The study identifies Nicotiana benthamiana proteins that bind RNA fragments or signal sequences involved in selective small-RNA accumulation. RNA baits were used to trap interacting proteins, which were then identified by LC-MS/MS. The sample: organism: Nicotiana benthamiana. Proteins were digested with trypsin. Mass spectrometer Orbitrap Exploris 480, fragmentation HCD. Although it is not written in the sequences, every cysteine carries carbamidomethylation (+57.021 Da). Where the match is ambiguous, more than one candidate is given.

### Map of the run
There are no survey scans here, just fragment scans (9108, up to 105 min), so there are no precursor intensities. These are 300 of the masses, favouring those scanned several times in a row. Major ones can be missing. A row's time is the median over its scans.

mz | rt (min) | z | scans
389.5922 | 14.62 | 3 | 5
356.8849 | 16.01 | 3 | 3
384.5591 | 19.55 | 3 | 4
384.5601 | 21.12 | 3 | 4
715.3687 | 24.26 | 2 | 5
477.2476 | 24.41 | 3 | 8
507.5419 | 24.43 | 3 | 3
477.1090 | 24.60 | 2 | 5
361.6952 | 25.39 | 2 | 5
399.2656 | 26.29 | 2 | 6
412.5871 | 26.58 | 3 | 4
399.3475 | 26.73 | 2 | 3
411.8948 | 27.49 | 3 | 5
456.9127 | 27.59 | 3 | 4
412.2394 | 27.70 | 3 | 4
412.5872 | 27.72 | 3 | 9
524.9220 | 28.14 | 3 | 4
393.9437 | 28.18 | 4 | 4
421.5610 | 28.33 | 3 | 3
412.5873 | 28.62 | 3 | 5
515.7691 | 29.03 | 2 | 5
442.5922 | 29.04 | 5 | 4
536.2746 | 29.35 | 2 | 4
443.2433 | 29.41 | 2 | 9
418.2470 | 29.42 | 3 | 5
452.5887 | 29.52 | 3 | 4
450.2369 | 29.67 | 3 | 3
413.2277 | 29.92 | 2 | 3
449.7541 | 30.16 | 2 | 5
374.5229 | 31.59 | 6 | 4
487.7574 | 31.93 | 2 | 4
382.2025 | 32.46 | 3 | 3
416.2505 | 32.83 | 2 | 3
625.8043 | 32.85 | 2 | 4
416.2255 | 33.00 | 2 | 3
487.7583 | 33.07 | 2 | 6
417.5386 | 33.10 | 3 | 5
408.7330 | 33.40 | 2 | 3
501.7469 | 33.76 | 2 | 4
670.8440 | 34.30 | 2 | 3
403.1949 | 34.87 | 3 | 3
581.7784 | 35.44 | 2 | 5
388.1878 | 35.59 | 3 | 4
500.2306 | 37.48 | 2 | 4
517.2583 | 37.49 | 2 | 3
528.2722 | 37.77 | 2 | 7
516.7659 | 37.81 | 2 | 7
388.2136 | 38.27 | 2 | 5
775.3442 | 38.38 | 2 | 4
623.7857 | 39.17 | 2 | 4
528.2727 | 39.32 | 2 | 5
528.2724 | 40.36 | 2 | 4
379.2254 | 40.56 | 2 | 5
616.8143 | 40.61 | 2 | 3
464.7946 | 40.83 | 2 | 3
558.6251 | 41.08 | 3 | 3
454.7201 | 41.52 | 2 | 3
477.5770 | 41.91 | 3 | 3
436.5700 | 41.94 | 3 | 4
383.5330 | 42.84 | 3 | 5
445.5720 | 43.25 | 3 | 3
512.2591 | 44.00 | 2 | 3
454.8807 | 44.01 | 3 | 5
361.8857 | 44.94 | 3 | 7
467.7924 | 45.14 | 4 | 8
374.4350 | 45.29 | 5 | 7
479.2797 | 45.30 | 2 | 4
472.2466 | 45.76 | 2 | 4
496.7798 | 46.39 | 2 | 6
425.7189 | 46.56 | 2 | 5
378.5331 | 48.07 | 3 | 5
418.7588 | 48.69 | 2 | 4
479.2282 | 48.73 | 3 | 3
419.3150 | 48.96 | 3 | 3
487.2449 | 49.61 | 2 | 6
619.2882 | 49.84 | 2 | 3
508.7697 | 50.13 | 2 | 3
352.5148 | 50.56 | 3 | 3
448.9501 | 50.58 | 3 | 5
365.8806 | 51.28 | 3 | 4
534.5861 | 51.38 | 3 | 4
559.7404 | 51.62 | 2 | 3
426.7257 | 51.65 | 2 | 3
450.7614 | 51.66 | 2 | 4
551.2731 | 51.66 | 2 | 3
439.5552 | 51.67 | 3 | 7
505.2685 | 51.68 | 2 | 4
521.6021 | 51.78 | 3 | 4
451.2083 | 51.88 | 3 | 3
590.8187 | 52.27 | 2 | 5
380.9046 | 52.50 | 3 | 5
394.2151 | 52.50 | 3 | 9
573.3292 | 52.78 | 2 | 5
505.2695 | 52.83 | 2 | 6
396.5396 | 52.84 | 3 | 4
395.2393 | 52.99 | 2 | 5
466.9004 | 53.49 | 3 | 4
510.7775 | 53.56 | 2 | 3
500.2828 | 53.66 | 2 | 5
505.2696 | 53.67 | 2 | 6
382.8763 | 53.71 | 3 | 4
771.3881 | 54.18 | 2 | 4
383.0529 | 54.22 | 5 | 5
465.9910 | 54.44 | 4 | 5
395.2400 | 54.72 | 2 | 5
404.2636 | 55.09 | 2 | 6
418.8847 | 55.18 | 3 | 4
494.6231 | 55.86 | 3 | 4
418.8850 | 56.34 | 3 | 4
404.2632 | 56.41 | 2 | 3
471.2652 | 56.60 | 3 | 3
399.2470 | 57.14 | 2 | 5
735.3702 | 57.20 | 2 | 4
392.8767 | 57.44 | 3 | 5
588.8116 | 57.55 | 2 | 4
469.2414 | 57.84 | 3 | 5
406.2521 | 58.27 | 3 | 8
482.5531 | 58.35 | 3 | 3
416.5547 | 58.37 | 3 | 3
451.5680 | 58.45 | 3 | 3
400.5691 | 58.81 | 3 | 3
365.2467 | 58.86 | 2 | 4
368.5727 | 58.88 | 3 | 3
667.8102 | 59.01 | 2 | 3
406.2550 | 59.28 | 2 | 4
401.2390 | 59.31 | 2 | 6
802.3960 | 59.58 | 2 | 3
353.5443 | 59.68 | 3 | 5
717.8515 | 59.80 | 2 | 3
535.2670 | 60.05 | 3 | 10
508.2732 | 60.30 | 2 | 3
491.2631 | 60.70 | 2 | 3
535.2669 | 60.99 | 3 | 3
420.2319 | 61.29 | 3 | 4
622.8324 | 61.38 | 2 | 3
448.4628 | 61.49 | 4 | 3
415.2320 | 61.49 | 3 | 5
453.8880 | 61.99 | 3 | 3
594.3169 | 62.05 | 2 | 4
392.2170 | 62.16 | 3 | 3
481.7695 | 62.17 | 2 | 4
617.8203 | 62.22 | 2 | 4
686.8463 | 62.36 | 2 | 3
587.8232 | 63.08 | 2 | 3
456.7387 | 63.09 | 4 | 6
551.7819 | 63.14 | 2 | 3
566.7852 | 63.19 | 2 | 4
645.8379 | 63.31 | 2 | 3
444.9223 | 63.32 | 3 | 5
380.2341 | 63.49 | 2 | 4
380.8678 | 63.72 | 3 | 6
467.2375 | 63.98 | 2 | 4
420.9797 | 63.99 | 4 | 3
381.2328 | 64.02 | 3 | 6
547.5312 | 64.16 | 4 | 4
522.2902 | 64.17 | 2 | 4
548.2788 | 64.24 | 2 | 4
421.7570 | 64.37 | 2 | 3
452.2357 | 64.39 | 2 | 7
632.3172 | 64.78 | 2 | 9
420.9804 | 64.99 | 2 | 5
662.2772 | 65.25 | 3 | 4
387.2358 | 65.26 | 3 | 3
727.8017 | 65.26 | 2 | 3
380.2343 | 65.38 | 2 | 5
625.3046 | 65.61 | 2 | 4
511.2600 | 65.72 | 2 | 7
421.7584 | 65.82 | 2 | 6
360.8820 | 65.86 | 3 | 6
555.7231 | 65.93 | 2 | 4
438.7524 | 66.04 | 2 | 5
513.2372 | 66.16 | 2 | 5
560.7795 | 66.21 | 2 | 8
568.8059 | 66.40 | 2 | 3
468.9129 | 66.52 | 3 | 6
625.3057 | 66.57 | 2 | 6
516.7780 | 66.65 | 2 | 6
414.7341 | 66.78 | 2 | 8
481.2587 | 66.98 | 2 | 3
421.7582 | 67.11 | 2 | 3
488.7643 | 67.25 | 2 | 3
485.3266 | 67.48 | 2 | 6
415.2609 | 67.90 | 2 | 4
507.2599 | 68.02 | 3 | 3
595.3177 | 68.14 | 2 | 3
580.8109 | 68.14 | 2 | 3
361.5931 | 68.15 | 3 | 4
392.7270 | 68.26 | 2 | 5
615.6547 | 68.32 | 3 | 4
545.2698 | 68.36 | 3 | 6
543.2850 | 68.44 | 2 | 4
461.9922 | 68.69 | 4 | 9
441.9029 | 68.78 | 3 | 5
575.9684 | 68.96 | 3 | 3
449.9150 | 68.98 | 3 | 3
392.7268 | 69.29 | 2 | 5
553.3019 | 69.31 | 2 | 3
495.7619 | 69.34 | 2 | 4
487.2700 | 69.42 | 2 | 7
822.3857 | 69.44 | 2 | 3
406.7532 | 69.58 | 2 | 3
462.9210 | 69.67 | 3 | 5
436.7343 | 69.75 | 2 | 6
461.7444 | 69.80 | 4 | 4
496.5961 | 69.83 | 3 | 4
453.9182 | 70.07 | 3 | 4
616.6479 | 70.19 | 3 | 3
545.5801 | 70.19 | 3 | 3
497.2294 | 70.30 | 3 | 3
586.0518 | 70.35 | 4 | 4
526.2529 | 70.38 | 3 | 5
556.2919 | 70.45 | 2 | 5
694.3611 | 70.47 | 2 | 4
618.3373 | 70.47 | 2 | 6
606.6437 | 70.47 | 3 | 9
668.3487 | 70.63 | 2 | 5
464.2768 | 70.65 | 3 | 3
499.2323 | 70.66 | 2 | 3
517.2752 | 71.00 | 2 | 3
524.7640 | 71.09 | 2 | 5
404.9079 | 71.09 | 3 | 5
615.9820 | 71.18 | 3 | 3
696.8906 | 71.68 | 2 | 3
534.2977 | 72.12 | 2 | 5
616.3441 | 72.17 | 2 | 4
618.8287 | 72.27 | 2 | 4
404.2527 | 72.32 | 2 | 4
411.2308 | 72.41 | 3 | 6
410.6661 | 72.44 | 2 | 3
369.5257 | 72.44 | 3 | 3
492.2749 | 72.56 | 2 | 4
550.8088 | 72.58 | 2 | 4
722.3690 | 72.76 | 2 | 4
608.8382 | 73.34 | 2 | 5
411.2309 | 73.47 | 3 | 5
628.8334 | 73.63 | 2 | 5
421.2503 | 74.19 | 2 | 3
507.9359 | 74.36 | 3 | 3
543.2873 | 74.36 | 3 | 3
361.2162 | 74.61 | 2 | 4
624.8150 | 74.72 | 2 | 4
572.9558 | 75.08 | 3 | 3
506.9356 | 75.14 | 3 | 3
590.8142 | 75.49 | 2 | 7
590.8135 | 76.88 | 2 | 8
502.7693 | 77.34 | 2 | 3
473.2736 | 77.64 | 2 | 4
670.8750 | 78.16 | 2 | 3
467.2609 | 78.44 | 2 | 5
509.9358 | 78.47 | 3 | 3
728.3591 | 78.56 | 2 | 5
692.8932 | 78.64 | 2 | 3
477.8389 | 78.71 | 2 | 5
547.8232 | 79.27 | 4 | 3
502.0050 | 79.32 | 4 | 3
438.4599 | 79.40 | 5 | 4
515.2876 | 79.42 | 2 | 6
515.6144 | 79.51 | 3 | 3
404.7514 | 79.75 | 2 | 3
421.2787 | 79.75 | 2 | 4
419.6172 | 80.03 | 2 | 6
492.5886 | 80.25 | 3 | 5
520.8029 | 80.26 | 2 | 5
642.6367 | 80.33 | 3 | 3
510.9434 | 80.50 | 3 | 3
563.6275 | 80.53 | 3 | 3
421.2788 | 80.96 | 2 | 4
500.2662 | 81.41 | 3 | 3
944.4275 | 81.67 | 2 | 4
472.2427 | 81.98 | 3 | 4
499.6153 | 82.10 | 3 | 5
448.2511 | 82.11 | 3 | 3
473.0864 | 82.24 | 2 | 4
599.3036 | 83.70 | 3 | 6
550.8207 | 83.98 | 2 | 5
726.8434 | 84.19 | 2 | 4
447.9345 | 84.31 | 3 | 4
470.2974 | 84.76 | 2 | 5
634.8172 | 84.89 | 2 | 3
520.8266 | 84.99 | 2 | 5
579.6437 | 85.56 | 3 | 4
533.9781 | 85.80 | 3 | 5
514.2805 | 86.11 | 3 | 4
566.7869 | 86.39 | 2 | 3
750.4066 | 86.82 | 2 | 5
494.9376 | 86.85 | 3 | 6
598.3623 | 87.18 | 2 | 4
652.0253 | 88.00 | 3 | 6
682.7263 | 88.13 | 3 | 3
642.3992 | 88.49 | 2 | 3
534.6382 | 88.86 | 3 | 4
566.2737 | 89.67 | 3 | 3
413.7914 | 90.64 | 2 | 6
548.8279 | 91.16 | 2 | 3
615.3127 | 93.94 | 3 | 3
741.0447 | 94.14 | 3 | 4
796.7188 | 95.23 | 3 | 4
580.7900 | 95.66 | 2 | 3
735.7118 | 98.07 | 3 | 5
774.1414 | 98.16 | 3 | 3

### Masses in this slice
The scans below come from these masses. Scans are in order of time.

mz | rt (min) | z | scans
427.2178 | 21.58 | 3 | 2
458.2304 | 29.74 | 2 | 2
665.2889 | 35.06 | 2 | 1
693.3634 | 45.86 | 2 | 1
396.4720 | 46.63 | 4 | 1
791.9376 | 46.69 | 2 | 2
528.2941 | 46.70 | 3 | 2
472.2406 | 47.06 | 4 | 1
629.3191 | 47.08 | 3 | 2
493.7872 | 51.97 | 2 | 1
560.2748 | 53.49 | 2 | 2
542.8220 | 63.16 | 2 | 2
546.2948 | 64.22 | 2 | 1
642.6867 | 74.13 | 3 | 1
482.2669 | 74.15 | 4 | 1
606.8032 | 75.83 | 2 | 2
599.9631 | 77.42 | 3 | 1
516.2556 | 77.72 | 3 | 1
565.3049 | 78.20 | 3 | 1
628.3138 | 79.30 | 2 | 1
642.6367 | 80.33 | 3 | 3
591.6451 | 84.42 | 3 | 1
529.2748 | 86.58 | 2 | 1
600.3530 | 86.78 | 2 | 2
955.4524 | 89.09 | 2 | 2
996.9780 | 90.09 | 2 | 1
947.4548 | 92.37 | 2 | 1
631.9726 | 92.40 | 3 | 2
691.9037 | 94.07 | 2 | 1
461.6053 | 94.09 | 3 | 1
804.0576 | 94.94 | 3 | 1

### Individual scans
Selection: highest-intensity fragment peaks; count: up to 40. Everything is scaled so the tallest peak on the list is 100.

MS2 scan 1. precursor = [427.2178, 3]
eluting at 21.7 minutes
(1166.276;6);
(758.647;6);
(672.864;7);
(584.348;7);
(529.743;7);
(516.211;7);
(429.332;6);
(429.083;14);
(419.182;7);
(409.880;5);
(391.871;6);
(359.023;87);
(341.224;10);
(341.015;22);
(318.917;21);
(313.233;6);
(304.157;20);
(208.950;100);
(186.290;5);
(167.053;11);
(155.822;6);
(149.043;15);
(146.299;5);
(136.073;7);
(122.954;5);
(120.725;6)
Peaks accounted for: y2 +ER (304.157) | y3 +D (419.182) | b3 +RAI (341.224) | b5 +KD (584.348) | a3 (313.233) | imm Y (136.073)
Rank 1: RAIKDNYDER - fairly high, 90%

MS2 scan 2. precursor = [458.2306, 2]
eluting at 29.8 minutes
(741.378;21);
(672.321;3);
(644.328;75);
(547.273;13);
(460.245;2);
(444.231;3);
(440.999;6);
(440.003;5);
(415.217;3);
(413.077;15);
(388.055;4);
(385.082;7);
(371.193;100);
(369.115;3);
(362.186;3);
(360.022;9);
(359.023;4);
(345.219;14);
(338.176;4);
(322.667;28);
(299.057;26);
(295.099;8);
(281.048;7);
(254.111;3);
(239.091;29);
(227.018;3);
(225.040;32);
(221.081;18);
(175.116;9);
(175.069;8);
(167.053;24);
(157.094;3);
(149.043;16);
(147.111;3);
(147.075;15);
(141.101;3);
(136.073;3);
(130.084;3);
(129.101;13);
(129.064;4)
Peaks accounted for: y1 +R (175.116) | y3 +GI (345.219) | y4 +D (460.245) | y5 +S (547.273) | y6 +P (644.328) | y6^2 (322.667) | y7 +P (741.378) | y7^2 (371.193) | b2 +SS (175.069) | y7-H2O^2 (362.186) | b3-H2O (254.111) | a2 (147.075)
Rank 1: SSPPSDGIR - high, 99%

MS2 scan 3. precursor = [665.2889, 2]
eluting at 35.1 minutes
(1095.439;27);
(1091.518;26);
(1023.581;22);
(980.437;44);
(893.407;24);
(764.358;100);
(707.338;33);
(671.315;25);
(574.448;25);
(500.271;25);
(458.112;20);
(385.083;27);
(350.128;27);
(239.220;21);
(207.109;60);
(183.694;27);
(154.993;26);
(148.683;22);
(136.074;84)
Peaks accounted for: y6 (707.338) | y7 +G (764.358) | y8 +E (893.407) | y9 +S (980.437) | y10 +D (1095.439) | b3 +YAD (350.128) | a2 (207.109) | imm Y (136.074)
Rank 1: YADSEGPGYQSR - fairly high, 90%

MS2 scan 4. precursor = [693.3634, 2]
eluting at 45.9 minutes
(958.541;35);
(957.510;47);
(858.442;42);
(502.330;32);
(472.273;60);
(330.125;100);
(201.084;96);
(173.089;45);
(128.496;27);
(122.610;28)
Peaks accounted for: y4 (472.273) | y7 +EEK (858.442) | y8 +V (957.510) | b2 +AE (201.084) | b3 +E (330.125) | a2 (173.089)
Rank 1: AEEVVEEKPEVK - fairly high, 90%

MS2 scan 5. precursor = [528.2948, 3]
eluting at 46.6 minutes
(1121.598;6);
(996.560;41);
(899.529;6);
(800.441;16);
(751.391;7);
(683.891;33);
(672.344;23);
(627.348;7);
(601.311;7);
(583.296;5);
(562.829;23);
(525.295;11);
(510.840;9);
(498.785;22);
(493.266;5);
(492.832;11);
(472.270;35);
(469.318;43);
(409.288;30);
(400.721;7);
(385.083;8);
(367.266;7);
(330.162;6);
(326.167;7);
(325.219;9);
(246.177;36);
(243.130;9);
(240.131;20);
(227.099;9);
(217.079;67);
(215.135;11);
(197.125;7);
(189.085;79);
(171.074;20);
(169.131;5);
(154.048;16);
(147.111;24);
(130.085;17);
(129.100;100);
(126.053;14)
Peaks accounted for: y1 +K (147.111) | y2 +V (246.177) | y4 +PE (472.270) | y5 +E (601.311) | y6 +A (672.344) | y7 +K (800.441) | y7^2 (400.721) | y9 +PV (996.560) | y9^2 (498.785) | y10^2 +K (562.829) | y11^2 +E (627.348) | y12^2 +L (683.891) | b2 +SE (217.079) | b3 +L (330.162) | y1-H2O (129.100) | y1-NH3 (130.085) | y5-H2O (583.296) | a2 (189.085) | internal PV-CO (169.131) | internal PV (197.125) | internal EL-CO (215.135) | internal EP (227.099) | internal EL (243.130) | internal KPV (325.219) | internal PEV (326.167) | internal PVKAE (525.295)
Rank 1: SELEKPVKAEPEVK - high, 99%

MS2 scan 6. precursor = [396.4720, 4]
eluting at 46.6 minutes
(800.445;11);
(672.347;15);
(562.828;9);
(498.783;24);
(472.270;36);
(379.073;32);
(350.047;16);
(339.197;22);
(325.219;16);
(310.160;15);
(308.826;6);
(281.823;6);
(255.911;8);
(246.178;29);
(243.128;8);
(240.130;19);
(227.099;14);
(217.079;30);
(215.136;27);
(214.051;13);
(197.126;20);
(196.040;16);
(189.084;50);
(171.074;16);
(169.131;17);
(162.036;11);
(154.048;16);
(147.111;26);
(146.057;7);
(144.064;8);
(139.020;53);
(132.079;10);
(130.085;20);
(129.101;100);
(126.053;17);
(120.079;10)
Same neutral mass as scan 5, at another charge and at about the same time. The peaks in common include scan 5's b2, y1, y2, y4, y6, y7, y9^2 and y10^2.
Peaks accounted for: y1 +K (147.111) | y2 +V (246.178) | y4 +PE (472.270) | y6 +AE (672.347) | y7 +K (800.445) | y9^2 +PV (498.783) | y10^2 +K (562.828) | b2 +SE (217.079) | y1-H2O (129.101) | y1-NH3 (130.085) | a2 (189.084) | internal KPV (325.219)
Rank 1: SELEKPVKAEPEVK - high, 99%

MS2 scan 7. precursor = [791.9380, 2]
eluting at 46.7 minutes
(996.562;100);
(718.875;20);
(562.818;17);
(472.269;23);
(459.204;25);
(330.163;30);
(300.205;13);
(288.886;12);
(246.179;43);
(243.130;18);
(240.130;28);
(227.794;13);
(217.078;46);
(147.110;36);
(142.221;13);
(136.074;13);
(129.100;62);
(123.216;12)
The same neutral mass as scan 5, in a different charge state and at about the same time. Recurring here: that scan's b2, b3, y1, y2, y4 and y9.
Peaks accounted for: y1 +K (147.110) | y2 +V (246.179) | y4 +PE (472.269) | y9 (996.562) | b2 +SE (217.078) | b3 +L (330.163) | b4 +E (459.204) | b13^2 (718.875) | y1-H2O (129.100) | internal EL (243.130)
Rank 1: SELEKPVKAEPEVK - high, 99%

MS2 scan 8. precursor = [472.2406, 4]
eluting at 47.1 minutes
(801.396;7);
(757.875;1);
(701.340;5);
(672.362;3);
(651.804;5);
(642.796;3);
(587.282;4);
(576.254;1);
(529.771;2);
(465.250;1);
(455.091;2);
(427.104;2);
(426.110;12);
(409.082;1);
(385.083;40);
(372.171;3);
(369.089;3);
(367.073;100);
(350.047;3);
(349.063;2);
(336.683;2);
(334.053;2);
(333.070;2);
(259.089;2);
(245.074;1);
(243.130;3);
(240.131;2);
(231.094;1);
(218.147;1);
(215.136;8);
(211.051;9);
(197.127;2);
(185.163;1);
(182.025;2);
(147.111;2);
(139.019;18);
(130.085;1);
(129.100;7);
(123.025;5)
Peaks accounted for: y1 +K (147.111) | y2 +A (218.147) | y5 +DEN (576.254) | y7 +PK (801.396) | y8^2 +K (465.250) | y9^2 +E (529.771) | y10^2 +D (587.282) | y11^2 +E (651.804) | y12^2 +V (701.340) | y13^2 +I (757.875) | b2 +IE (243.130) | b3 +E (372.171) | y1-H2O (129.100) | y1-NH3 (130.085) | y11-H2O^2 (642.796) | a2 (215.136)
Rank 1: IEEIVEDEKPKDENAK - high, 99%

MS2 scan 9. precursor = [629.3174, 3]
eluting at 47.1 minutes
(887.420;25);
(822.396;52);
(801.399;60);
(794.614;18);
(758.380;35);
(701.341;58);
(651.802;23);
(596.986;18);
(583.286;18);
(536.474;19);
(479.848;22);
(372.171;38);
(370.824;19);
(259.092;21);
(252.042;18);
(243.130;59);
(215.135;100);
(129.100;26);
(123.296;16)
The same neutral mass as scan 8, in a different charge state and at about the same time. Recurring here: scan 8's b2, b3, y7, y11^2 and y12^2.
Peaks accounted for: y7 (801.399) | y11^2 (651.802) | y12^2 +V (701.341) | y14^2 +EI (822.396) | b2 +IE (243.130) | b3 +E (372.171) | y1-H2O (129.100) | a2 (215.135)
Rank 1: IEEIVEDEKPKDENAK - fairly high, 90%

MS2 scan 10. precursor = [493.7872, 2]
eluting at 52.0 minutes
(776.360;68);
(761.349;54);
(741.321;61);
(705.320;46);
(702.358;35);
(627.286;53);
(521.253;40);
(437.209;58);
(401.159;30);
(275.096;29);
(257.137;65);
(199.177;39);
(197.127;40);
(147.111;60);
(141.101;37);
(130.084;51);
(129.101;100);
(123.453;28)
Peaks accounted for: no ion series assigned
Rank 1: unidentified

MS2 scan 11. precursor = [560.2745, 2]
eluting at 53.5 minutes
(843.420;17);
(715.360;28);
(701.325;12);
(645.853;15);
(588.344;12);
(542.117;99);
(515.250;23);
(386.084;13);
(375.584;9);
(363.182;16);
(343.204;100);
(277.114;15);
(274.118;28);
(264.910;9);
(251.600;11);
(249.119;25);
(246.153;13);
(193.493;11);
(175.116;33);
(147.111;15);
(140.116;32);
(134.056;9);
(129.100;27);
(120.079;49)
Peaks accounted for: y1 +R (175.116) | y2 +A (246.153) | y3 +P (343.204) | y5 +GD (515.250) | y7 +SL (715.360) | y8 +Q (843.420) | b2 +FE (277.114) | a2 (249.119) | imm F (120.079)
Rank 1: FEQSLGDPAR - high, 99%

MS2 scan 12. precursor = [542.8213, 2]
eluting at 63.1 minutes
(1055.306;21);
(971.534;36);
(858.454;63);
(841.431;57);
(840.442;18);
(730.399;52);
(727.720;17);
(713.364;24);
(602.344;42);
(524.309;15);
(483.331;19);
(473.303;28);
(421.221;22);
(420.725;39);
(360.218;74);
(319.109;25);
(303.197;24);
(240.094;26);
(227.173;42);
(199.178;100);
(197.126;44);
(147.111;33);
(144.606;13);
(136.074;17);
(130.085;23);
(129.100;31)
Peaks accounted for: y1 +K (147.111) | y3 +GV (303.197) | y4 +G (360.218) | y5 +I (473.303) | y6 +E (602.344) | y7 +Q (730.399) | y8 +Q (858.454) | y9 +L (971.534) | b2 +IL (227.173) | y1-H2O (129.100) | y1-NH3 (130.085) | y7-NH3 (713.364) | y8-H2O (840.442) | y8-NH3 (841.431) | y8-H2O^2 (420.725) | y8-NH3^2 (421.221) | a2 (199.178)
Rank 1: ILQQEIGGVK - high, 99%

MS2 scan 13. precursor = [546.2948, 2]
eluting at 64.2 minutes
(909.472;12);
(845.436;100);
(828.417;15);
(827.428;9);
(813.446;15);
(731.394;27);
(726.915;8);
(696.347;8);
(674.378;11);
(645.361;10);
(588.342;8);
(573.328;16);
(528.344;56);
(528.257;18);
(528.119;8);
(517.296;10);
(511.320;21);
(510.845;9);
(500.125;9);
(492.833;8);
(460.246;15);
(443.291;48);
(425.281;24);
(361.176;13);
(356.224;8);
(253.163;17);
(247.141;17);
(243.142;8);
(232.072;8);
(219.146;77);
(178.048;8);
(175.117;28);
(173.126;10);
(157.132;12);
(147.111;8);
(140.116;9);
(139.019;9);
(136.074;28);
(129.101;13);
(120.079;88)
Peaks accounted for: y1 +R (175.117) | y3 +GE (361.176) | y4 +V (460.246) | y5 +I (573.328) | y6 +T (674.378) | y8 +NG (845.436) | b2 +FV (247.141) | b7 (731.394) | y8-H2O (827.428) | y8-NH3 (828.417) | a2 (219.146) | imm F (120.079)
Rank 1: FVNGTIVGER - high, 99%

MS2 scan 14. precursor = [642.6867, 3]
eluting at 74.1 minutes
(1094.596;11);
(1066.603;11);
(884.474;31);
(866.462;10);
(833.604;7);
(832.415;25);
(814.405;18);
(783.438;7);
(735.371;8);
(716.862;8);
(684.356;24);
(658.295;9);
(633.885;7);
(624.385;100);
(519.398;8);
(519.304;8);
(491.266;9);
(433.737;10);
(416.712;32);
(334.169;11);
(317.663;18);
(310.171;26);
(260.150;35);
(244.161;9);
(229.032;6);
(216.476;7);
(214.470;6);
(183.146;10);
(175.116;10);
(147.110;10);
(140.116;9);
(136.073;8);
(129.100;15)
Peaks accounted for: y1 +R (175.116) | y4^2 +STR (260.150) | y5^2 +D (317.663) | y6 +T (735.371) | y7 +P (832.415) | y7^2 (416.712) | b6 (684.356) | b7 +V (783.438) | b8 +T (884.474) | b9^2 +P (491.266) | b10 +I (1094.596) | y7-H2O (814.405) | b6-NH3^2 (334.169) | b8-H2O (866.462) | b8-H2O^2 (433.737)
Rank 1: IGRIEDVTPIPTDSTRR - high, 99%

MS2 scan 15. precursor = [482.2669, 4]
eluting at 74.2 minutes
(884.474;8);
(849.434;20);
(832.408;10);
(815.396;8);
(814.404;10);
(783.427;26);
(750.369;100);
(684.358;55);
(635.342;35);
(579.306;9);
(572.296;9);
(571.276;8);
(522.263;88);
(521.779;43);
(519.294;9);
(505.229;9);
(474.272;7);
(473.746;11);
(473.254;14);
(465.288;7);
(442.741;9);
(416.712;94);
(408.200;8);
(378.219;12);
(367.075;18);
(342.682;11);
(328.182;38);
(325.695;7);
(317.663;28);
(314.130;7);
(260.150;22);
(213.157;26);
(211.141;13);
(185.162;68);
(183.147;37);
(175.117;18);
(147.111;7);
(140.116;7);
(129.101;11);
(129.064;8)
The same neutral mass as scan 14, in a different charge state and at about the same time. The peaks in common include scan 14's b6, b7, b8, y1, y4^2, y5^2 and y7^2.
Peaks accounted for: y1 +R (175.117) | y4 +STR (519.294) | y4^2 (260.150) | y5^2 +D (317.663) | y7^2 +PT (416.712) | y8^2 +I (473.254) | y9^2 +P (521.779) | b6 (684.358) | b6^2 (342.682) | b7 +V (783.427) | b8 +T (884.474) | b8^2 (442.741) | y7-H2O (814.404) | y7-NH3 (815.396) | y7-NH3^2 (408.200) | internal PTD (314.130)
Rank 1: IGRIEDVTPIPTDSTRR - high, 99%

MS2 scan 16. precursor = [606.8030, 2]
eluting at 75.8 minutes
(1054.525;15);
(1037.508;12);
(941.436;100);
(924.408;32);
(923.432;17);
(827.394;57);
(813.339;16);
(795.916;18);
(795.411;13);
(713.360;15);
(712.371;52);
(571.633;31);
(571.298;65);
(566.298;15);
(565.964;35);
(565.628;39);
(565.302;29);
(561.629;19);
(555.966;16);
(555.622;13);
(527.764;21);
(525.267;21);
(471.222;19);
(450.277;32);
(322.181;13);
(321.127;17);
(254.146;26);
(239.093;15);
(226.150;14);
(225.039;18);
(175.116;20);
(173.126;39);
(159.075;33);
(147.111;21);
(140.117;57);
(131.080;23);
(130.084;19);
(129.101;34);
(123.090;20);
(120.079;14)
Peaks accounted for: y1 +K (147.111) | y3 +RF (450.277) | y4 +D (565.302) | y5 +F (712.371) | y6 +D (827.394) | y7 +N (941.436) | y7^2 (471.222) | y8 +L (1054.525) | y8^2 (527.764) | b2 +AS (159.075) | y1-H2O (129.101) | y1-NH3 (130.084) | y7-H2O (923.432) | y7-NH3 (924.408) | b3-H2O (254.146) | a2 (131.080) | imm F (120.079)
Rank 1: ASLNDFDRFK - high, 99%

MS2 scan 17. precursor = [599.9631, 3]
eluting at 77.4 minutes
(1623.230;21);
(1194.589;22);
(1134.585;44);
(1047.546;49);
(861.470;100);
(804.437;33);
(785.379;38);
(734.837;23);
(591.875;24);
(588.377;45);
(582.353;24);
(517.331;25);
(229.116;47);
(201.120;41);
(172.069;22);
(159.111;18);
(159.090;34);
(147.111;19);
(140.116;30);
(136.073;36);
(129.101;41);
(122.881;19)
Peaks accounted for: y1 +K (147.111) | y5 (588.377) | y8 +GSE (861.470) | y9 +W (1047.546) | y10 +S (1134.585) | y14^2 (785.379) | b2 +LD (229.116) | y1-H2O (129.101) | a2 (201.120) | internal GN (172.069) | imm Y (136.073) | imm W (159.090)
Rank 1: LDTGNYSWGSEAITRK - low, 45%; or LDTGNYSWGSEALTRK - low, 45%
Leucine and isoleucine cannot be told apart here.

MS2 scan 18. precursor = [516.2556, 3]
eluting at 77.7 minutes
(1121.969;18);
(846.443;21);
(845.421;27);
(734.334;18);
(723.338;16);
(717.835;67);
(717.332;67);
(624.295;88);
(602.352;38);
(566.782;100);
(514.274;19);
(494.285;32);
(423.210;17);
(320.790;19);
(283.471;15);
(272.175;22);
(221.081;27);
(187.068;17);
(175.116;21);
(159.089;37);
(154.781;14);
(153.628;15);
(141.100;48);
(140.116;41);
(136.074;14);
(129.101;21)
Peaks accounted for: y1 +R (175.116) | y4 +PQN (514.274) | y7 +PYA (845.421) | y7^2 (423.210) | y9^2 +MR (566.782) | y10^2 +D (624.295) | y11^2 +W (717.332) | a2 (272.175) | imm Y (136.074) | imm W (159.089) | y11^2 iso1 (717.835)
Rank 1: IWDMRPYAPQNR - high, 99%

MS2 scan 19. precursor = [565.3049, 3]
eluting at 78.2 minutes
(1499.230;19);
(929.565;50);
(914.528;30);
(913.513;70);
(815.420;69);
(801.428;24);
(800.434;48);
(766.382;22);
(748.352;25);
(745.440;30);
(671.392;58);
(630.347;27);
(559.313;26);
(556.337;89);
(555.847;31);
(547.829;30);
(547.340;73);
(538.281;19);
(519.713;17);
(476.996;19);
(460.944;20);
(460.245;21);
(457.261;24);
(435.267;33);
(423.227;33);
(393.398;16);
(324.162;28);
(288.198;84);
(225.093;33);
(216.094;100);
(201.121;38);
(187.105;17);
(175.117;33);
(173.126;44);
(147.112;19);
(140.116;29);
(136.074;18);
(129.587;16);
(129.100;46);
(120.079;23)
Peaks accounted for: y1 +R (175.117) | y2 +L (288.198) | y4 +GD (460.245) | y5 +V (559.313) | y6 +A (630.347) | y8 +GQ (815.420) | b2 +SH (225.093) | b3 +V (324.162) | b4 +V (423.227) | b7 +QQS (766.382)
Rank 1: SHVVQQSIGQAVGDLR - high, 99%

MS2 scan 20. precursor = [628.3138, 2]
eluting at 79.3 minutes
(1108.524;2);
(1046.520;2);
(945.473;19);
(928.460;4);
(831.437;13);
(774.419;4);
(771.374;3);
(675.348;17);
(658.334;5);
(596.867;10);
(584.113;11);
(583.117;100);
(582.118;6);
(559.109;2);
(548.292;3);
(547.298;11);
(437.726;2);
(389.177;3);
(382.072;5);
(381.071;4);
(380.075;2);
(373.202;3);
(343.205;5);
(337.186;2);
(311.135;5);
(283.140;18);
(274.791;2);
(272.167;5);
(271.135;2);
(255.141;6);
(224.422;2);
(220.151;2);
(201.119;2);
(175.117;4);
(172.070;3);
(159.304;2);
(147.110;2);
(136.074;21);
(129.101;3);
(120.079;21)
Peaks accounted for: y1 +R (175.117) | y2 +P (272.167) | y3 +A (343.205) | y5 +GF (547.298) | y6 +Q (675.348) | y7 +V (774.419) | y8 +G (831.437) | y9 +N (945.473) | b2 +FY (311.135) | y2-NH3 (255.141) | y9-NH3 (928.460) | a2 (283.140) | internal NG (172.070) | internal NGV (271.135) | imm F (120.079) | imm Y (136.074)
Rank 1: FYNGVQGFAPR - high, 99%

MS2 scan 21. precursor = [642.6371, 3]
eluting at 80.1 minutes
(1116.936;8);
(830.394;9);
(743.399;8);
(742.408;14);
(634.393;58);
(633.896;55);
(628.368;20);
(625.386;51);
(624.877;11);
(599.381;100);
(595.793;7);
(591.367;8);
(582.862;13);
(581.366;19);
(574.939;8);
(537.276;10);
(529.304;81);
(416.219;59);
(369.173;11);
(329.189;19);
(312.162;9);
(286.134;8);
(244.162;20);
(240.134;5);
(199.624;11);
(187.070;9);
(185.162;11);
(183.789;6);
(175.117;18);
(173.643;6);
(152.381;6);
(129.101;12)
Peaks accounted for: y1 +R (175.117) | y3 +PG (329.189) | y4 +S (416.219) | y5 +L (529.304) | y6 +V (628.368) | y7 +N (742.408) | b2 +EG (187.070) | b3 +V (286.134) | y3-NH3 (312.162) | b4-H2O (369.173)
Rank 1: EGVTLM[Oxidation]M[Oxidation]SDSTNVLSPGR - fairly high, 90%

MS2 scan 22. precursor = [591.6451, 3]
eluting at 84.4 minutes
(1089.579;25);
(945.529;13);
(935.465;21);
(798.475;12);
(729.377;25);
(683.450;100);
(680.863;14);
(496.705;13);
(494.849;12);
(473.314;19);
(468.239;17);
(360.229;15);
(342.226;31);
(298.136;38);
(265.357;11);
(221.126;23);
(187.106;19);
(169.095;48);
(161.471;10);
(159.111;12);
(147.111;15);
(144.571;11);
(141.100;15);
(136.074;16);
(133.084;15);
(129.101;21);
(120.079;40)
Peaks accounted for: y1 +K (147.111) | y3 +GR (360.229) | y4 +I (473.314) | y6 +PL (683.450) | y6^2 (342.226) | y7 +D (798.475) | y8 +F (945.529) | y10 +GS (1089.579) | y13^2 +AEA (680.863) | y14^2 +P (729.377) | b2 +VS (187.106) | y1-H2O (129.101) | b2-H2O (169.095) | b3-H2O (298.136) | a2 (159.111) | imm F (120.079)
Rank 1: VSEPAEAGSFDPLIGRK - high, 99%

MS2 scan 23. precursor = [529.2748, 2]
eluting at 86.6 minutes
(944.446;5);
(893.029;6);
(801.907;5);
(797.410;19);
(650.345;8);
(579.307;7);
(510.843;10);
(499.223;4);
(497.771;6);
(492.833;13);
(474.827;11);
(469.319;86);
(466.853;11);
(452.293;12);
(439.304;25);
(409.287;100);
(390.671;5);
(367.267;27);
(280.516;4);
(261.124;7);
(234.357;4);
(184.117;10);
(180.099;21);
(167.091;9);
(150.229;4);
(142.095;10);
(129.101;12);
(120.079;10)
Peaks accounted for: y5 (579.307) | y6 +A (650.345) | y7 +F (797.410) | y8 +M[Oxidation] (944.446) | b2 +IM[Oxidation] (261.124) | y1-H2O (129.101) | imm F (120.079)
Rank 1: IM[Oxidation]FAMTSIK - fairly high, 90%

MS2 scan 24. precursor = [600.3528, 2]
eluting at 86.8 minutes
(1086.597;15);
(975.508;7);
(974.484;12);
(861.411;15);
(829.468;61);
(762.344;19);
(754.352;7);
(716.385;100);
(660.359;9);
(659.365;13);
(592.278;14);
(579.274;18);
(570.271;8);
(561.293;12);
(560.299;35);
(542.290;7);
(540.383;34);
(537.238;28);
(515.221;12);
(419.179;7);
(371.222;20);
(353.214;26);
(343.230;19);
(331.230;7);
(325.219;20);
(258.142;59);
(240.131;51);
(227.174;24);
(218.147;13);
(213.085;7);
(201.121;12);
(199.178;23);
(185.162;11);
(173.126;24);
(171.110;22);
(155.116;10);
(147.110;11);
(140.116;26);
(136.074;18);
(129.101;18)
Peaks accounted for: y1 +K (147.110) | y2 +A (218.147) | y3 +I (331.230) | y6 +GGD (560.299) | y7 +V (659.365) | y8 +G (716.385) | y9 +I (829.468) | y12 +GSI (1086.597) | b2 +IG (171.110) | b3 +S (258.142) | b4 +I (371.222) | y1-H2O (129.101) | y2-NH3 (201.121) | y6-H2O (542.290) | b3-H2O (240.131) | b4-H2O (353.214) | a4 (343.230) | internal II-CO (199.178) | internal II (227.174)
Rank 1: IGSIIGVGGDIAK - high, 99%

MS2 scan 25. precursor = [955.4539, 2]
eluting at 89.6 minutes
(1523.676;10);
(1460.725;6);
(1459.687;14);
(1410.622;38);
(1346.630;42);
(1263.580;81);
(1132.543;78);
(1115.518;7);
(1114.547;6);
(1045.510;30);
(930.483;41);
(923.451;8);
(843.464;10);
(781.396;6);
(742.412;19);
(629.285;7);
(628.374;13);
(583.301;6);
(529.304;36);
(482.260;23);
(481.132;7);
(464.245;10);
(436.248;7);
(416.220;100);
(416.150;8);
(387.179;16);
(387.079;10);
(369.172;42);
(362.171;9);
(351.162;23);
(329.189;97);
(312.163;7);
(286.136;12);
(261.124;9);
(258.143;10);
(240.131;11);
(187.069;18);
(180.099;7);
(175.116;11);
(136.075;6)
Against scan 21, this peptide measures about 16.00 Da lighter. Recurring here: that scan's b2, b3, y1, y3, y4, y5, y6 and y7.
Peaks accounted for: y1 +R (175.116) | y3 +PG (329.189) | y4 +S (416.220) | y5 +L (529.304) | y6 +V (628.374) | y7 +N (742.412) | y8 +T (843.464) | y9 +S (930.483) | y10 +D (1045.510) | y11 +S (1132.543) | y12 +M (1263.580) | y13 +M[Oxidation] (1410.622) | b2 +EG (187.069) | b3 +V (286.136) | b4 +T (387.179) | y3-NH3 (312.163) | y11-H2O (1114.547) | y11-NH3 (1115.518) | b4-H2O (369.172) | b5-H2O (482.260) | b6-CH4SO (583.301) | b6-H2O (629.285) | a3 (258.143) | internal LM[Oxidation] (261.124) | internal TLM[Oxidation] (362.171)
Rank 1: EGVTLM[Oxidation]MSDSTNVLSPGR - high, 99%

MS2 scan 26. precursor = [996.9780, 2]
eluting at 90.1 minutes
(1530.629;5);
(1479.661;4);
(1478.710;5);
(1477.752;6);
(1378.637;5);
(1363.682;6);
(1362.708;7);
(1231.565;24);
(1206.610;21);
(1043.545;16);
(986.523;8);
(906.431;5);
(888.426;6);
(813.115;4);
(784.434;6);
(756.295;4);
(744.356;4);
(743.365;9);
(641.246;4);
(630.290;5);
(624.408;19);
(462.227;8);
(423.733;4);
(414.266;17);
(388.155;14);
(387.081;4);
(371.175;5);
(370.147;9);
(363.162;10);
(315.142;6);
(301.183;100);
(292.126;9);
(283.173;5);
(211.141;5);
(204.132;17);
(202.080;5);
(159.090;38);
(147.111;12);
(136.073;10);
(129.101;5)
Peaks accounted for: y1 +K (147.111) | y2 +G (204.132) | y3 +P (301.183) | y4 +L (414.266) | y6 +PI (624.408) | y7 +C (784.434) | y9 +TT (986.523) | y10 +G (1043.545) | y11 +Y (1206.610) | y13 +GV (1362.708) | b2 +NS (202.080) | b3 +W (388.155) | y1-H2O (129.101) | y3-H2O (283.173) | b3-H2O (370.147) | internal PI (211.141) | internal WQ (315.142) | imm Y (136.073) | imm W (159.090)
Rank 1: NSWQDGVYGTTCPILPGK - high, 99%

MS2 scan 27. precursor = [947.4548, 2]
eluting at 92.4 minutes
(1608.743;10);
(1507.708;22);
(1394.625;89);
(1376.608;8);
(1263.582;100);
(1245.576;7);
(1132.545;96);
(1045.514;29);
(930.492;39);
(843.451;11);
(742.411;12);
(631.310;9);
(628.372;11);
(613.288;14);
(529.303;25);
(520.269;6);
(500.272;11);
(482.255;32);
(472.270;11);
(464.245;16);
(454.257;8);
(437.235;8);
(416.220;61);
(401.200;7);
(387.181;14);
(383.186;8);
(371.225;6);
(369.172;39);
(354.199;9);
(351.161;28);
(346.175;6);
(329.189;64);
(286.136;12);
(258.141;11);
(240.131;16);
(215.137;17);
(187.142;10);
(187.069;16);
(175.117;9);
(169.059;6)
Against scan 25, the neutral mass is about 16.00 Da lighter. Shared peaks include scan 25's y5, y6, y7, y8, y9, y10, y11 and y12. Shifted by that mass: scan 25's y13 to 1394.625.
Peaks accounted for: y1 +R (175.117) | y3 +PG (329.189) | y4 +S (416.220) | y5 +L (529.303) | y6 +V (628.372) | y7 +N (742.411) | y8 +T (843.451) | y9 +S (930.492) | y10 +D (1045.514) | y11 +S (1132.545) | y12 +M (1263.582) | y13 +M (1394.625) | y14 +L (1507.708) | y15 +T (1608.743) | b2 +EG (187.069) | b3 +V (286.136) | b4 +T (387.181) | b6 +LM (631.310) | y12-H2O (1245.576) | y13-H2O (1376.608) | b2-H2O (169.059) | b4-H2O (369.172) | b5-H2O (482.255) | b6-H2O (613.288) | a3 (258.141) | internal TL-CO (187.142) | internal TL (215.137) | internal TLM (346.175) | internal GVTL (371.225)
Rank 1: EGVTLMMSDSTNVLSPGR - high, 99%

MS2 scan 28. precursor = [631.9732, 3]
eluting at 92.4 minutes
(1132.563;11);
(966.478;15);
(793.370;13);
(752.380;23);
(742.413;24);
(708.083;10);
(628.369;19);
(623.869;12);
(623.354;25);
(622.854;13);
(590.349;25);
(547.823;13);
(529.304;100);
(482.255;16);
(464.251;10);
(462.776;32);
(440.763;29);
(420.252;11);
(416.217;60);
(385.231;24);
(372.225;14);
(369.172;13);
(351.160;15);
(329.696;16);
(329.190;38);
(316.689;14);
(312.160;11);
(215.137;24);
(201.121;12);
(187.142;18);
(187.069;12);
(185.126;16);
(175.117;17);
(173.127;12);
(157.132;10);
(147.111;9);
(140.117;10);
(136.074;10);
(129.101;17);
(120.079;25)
The same neutral mass as scan 27, in a different charge state and at about the same time. Shared peaks include that scan's b2, y1, y3, y4, y5, y6 and y7.
Peaks accounted for: y1 +R (175.117) | y3 +PG (329.190) | y4 +S (416.217) | y5 +L (529.304) | y6 +V (628.369) | y7 +N (742.413) | b2 +EG (187.069) | y3-NH3 (312.160) | b4-H2O (369.172) | b5-H2O (482.255)
Rank 1: EGVTLMMSDSTNVLSPGR - fairly high, 90%

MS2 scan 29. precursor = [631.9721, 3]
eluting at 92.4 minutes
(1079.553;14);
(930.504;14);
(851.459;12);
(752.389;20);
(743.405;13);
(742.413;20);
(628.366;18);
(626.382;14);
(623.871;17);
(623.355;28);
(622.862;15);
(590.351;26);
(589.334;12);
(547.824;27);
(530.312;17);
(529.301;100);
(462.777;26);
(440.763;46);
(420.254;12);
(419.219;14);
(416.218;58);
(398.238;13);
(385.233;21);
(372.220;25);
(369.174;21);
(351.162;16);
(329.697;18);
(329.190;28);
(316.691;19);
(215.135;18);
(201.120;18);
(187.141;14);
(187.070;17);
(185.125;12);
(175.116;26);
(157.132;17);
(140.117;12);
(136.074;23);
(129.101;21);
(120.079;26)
Same neutral mass as scan 27, in a different charge state and at about the same time. Recurring here: that scan's b2, y1, y3, y4, y5, y6, y7 and y9.
Peaks accounted for: y1 +R (175.116) | y3 +PG (329.190) | y4 +S (416.218) | y5 +L (529.301) | y6 +V (628.366) | y7 +N (742.413) | y9 +ST (930.504) | b2 +EG (187.070) | b4-H2O (369.174)
Rank 1: EGVTLMMSDSTNVLSPGR - fairly high, 90%

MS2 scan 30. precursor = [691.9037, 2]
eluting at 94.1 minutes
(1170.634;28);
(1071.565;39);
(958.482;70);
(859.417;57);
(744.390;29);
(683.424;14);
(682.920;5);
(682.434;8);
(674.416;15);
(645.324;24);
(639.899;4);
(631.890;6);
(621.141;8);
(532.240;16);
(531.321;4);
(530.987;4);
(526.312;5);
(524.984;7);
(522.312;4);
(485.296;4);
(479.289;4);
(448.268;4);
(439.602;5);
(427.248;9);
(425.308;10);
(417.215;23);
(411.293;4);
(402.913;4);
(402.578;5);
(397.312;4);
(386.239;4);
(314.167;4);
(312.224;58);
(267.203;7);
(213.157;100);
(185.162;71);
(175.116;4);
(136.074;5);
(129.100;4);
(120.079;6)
Peaks accounted for: y1 +R (175.116) | y3 +QN (417.215) | y4 +D (532.240) | y5 +I (645.324) | y6 +V (744.390) | y7 +D (859.417) | y8 +V (958.482) | y9 +I (1071.565) | y10 +V (1170.634) | b2 +LV (213.157) | b3 +V (312.224) | b4 +I (425.308) | a2 (185.162) | a4 (397.312) | internal VDV (314.167) | internal VVIV (411.293) | internal VIVD (427.248)
Rank 1: LVVIVDVIDQNR - high, 99%

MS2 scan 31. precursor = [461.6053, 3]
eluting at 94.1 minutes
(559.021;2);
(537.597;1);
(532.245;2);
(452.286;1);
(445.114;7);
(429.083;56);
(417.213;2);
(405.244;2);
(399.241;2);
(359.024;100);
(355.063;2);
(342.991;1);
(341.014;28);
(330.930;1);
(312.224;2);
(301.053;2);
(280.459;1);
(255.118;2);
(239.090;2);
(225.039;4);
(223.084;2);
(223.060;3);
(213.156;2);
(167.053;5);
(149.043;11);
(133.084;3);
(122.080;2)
Same neutral mass as scan 30, at another charge and at about the same time. Recurring here: that scan's b2, b3, y3 and y4.
Peaks accounted for: y3 +QNR (417.213) | y4 +D (532.245) | b2 +LV (213.156) | b3 +V (312.224)
Rank 1: LVVIVDVIDQNR - fairly high, 90%

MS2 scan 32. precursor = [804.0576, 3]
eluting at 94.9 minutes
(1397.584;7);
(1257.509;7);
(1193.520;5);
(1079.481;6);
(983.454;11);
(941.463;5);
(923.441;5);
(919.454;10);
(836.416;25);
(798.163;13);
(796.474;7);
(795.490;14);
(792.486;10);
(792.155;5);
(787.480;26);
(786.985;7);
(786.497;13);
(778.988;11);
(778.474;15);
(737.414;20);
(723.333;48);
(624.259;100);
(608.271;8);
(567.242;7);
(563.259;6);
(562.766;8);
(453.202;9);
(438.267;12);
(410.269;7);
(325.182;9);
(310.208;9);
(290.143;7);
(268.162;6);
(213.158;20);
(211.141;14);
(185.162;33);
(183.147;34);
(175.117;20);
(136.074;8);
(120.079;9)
Peaks accounted for: y1 +R (175.117) | y2 +D (290.143) | y3 +Y (453.202) | y4 +N (567.242) | y5 +G (624.259) | y6 +V (723.333) | y7 +L (836.416) | y8 +M[Oxidation] (983.454) | y10 +NC (1257.509) | b2 +VL (213.158) | b3 +P (310.208) | y8-CH4SO (919.454) | y9-CH4SO (1079.481) | y10-CH4SO (1193.520) | y12-CH4SO (1397.584) | a2 (185.162) | internal PIG (268.162) | internal PIGG (325.182) | internal PIGGL (438.267) | imm Y (136.074)
Rank 1: VLPIGGLGEIGM[Oxidation]NCM[Oxidation]LVGNYDR - fairly high, 90%

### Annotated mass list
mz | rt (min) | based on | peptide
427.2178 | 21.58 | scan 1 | RAIKDNYDER
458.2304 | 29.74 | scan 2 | SSPPSDGIR
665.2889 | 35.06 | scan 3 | YADSEGPGYQSR
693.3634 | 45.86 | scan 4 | AEEVVEEKPEVK
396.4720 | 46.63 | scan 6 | SELEKPVKAEPEVK
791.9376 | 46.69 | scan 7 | SELEKPVKAEPEVK
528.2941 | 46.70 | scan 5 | SELEKPVKAEPEVK
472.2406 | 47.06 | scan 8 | IEEIVEDEKPKDENAK
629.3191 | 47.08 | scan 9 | IEEIVEDEKPKDENAK
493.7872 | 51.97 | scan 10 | unknown
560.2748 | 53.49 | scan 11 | FEQSLGDPAR
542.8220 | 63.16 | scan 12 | ILQQEIGGVK
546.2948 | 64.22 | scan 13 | FVNGTIVGER
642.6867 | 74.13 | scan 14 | IGRIEDVTPIPTDSTRR
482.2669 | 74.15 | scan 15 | IGRIEDVTPIPTDSTRR
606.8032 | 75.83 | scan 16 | ASLNDFDRFK
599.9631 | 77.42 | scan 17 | LDTGNYSWGSEAITRK (I or L uncertain)
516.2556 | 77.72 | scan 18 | IWDMRPYAPQNR
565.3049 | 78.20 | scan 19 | SHVVQQSIGQAVGDLR
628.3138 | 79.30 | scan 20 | FYNGVQGFAPR
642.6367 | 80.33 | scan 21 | EGVTLM[Oxidation]M[Oxidation]SDSTNVLSPGR
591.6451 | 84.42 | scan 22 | VSEPAEAGSFDPLIGRK
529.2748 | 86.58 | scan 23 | IM[Oxidation]FAMTSIK
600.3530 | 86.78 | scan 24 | IGSIIGVGGDIAK
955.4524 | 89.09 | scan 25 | EGVTLM[Oxidation]MSDSTNVLSPGR
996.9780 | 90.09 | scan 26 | NSWQDGVYGTTCPILPGK
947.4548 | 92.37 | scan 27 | EGVTLMMSDSTNVLSPGR
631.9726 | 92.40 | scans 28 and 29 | EGVTLMMSDSTNVLSPGR
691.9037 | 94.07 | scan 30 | LVVIVDVIDQNR
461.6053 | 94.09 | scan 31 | LVVIVDVIDQNR
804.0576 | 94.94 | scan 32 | VLPIGGLGEIGM[Oxidation]NCM[Oxidation]LVGNYDR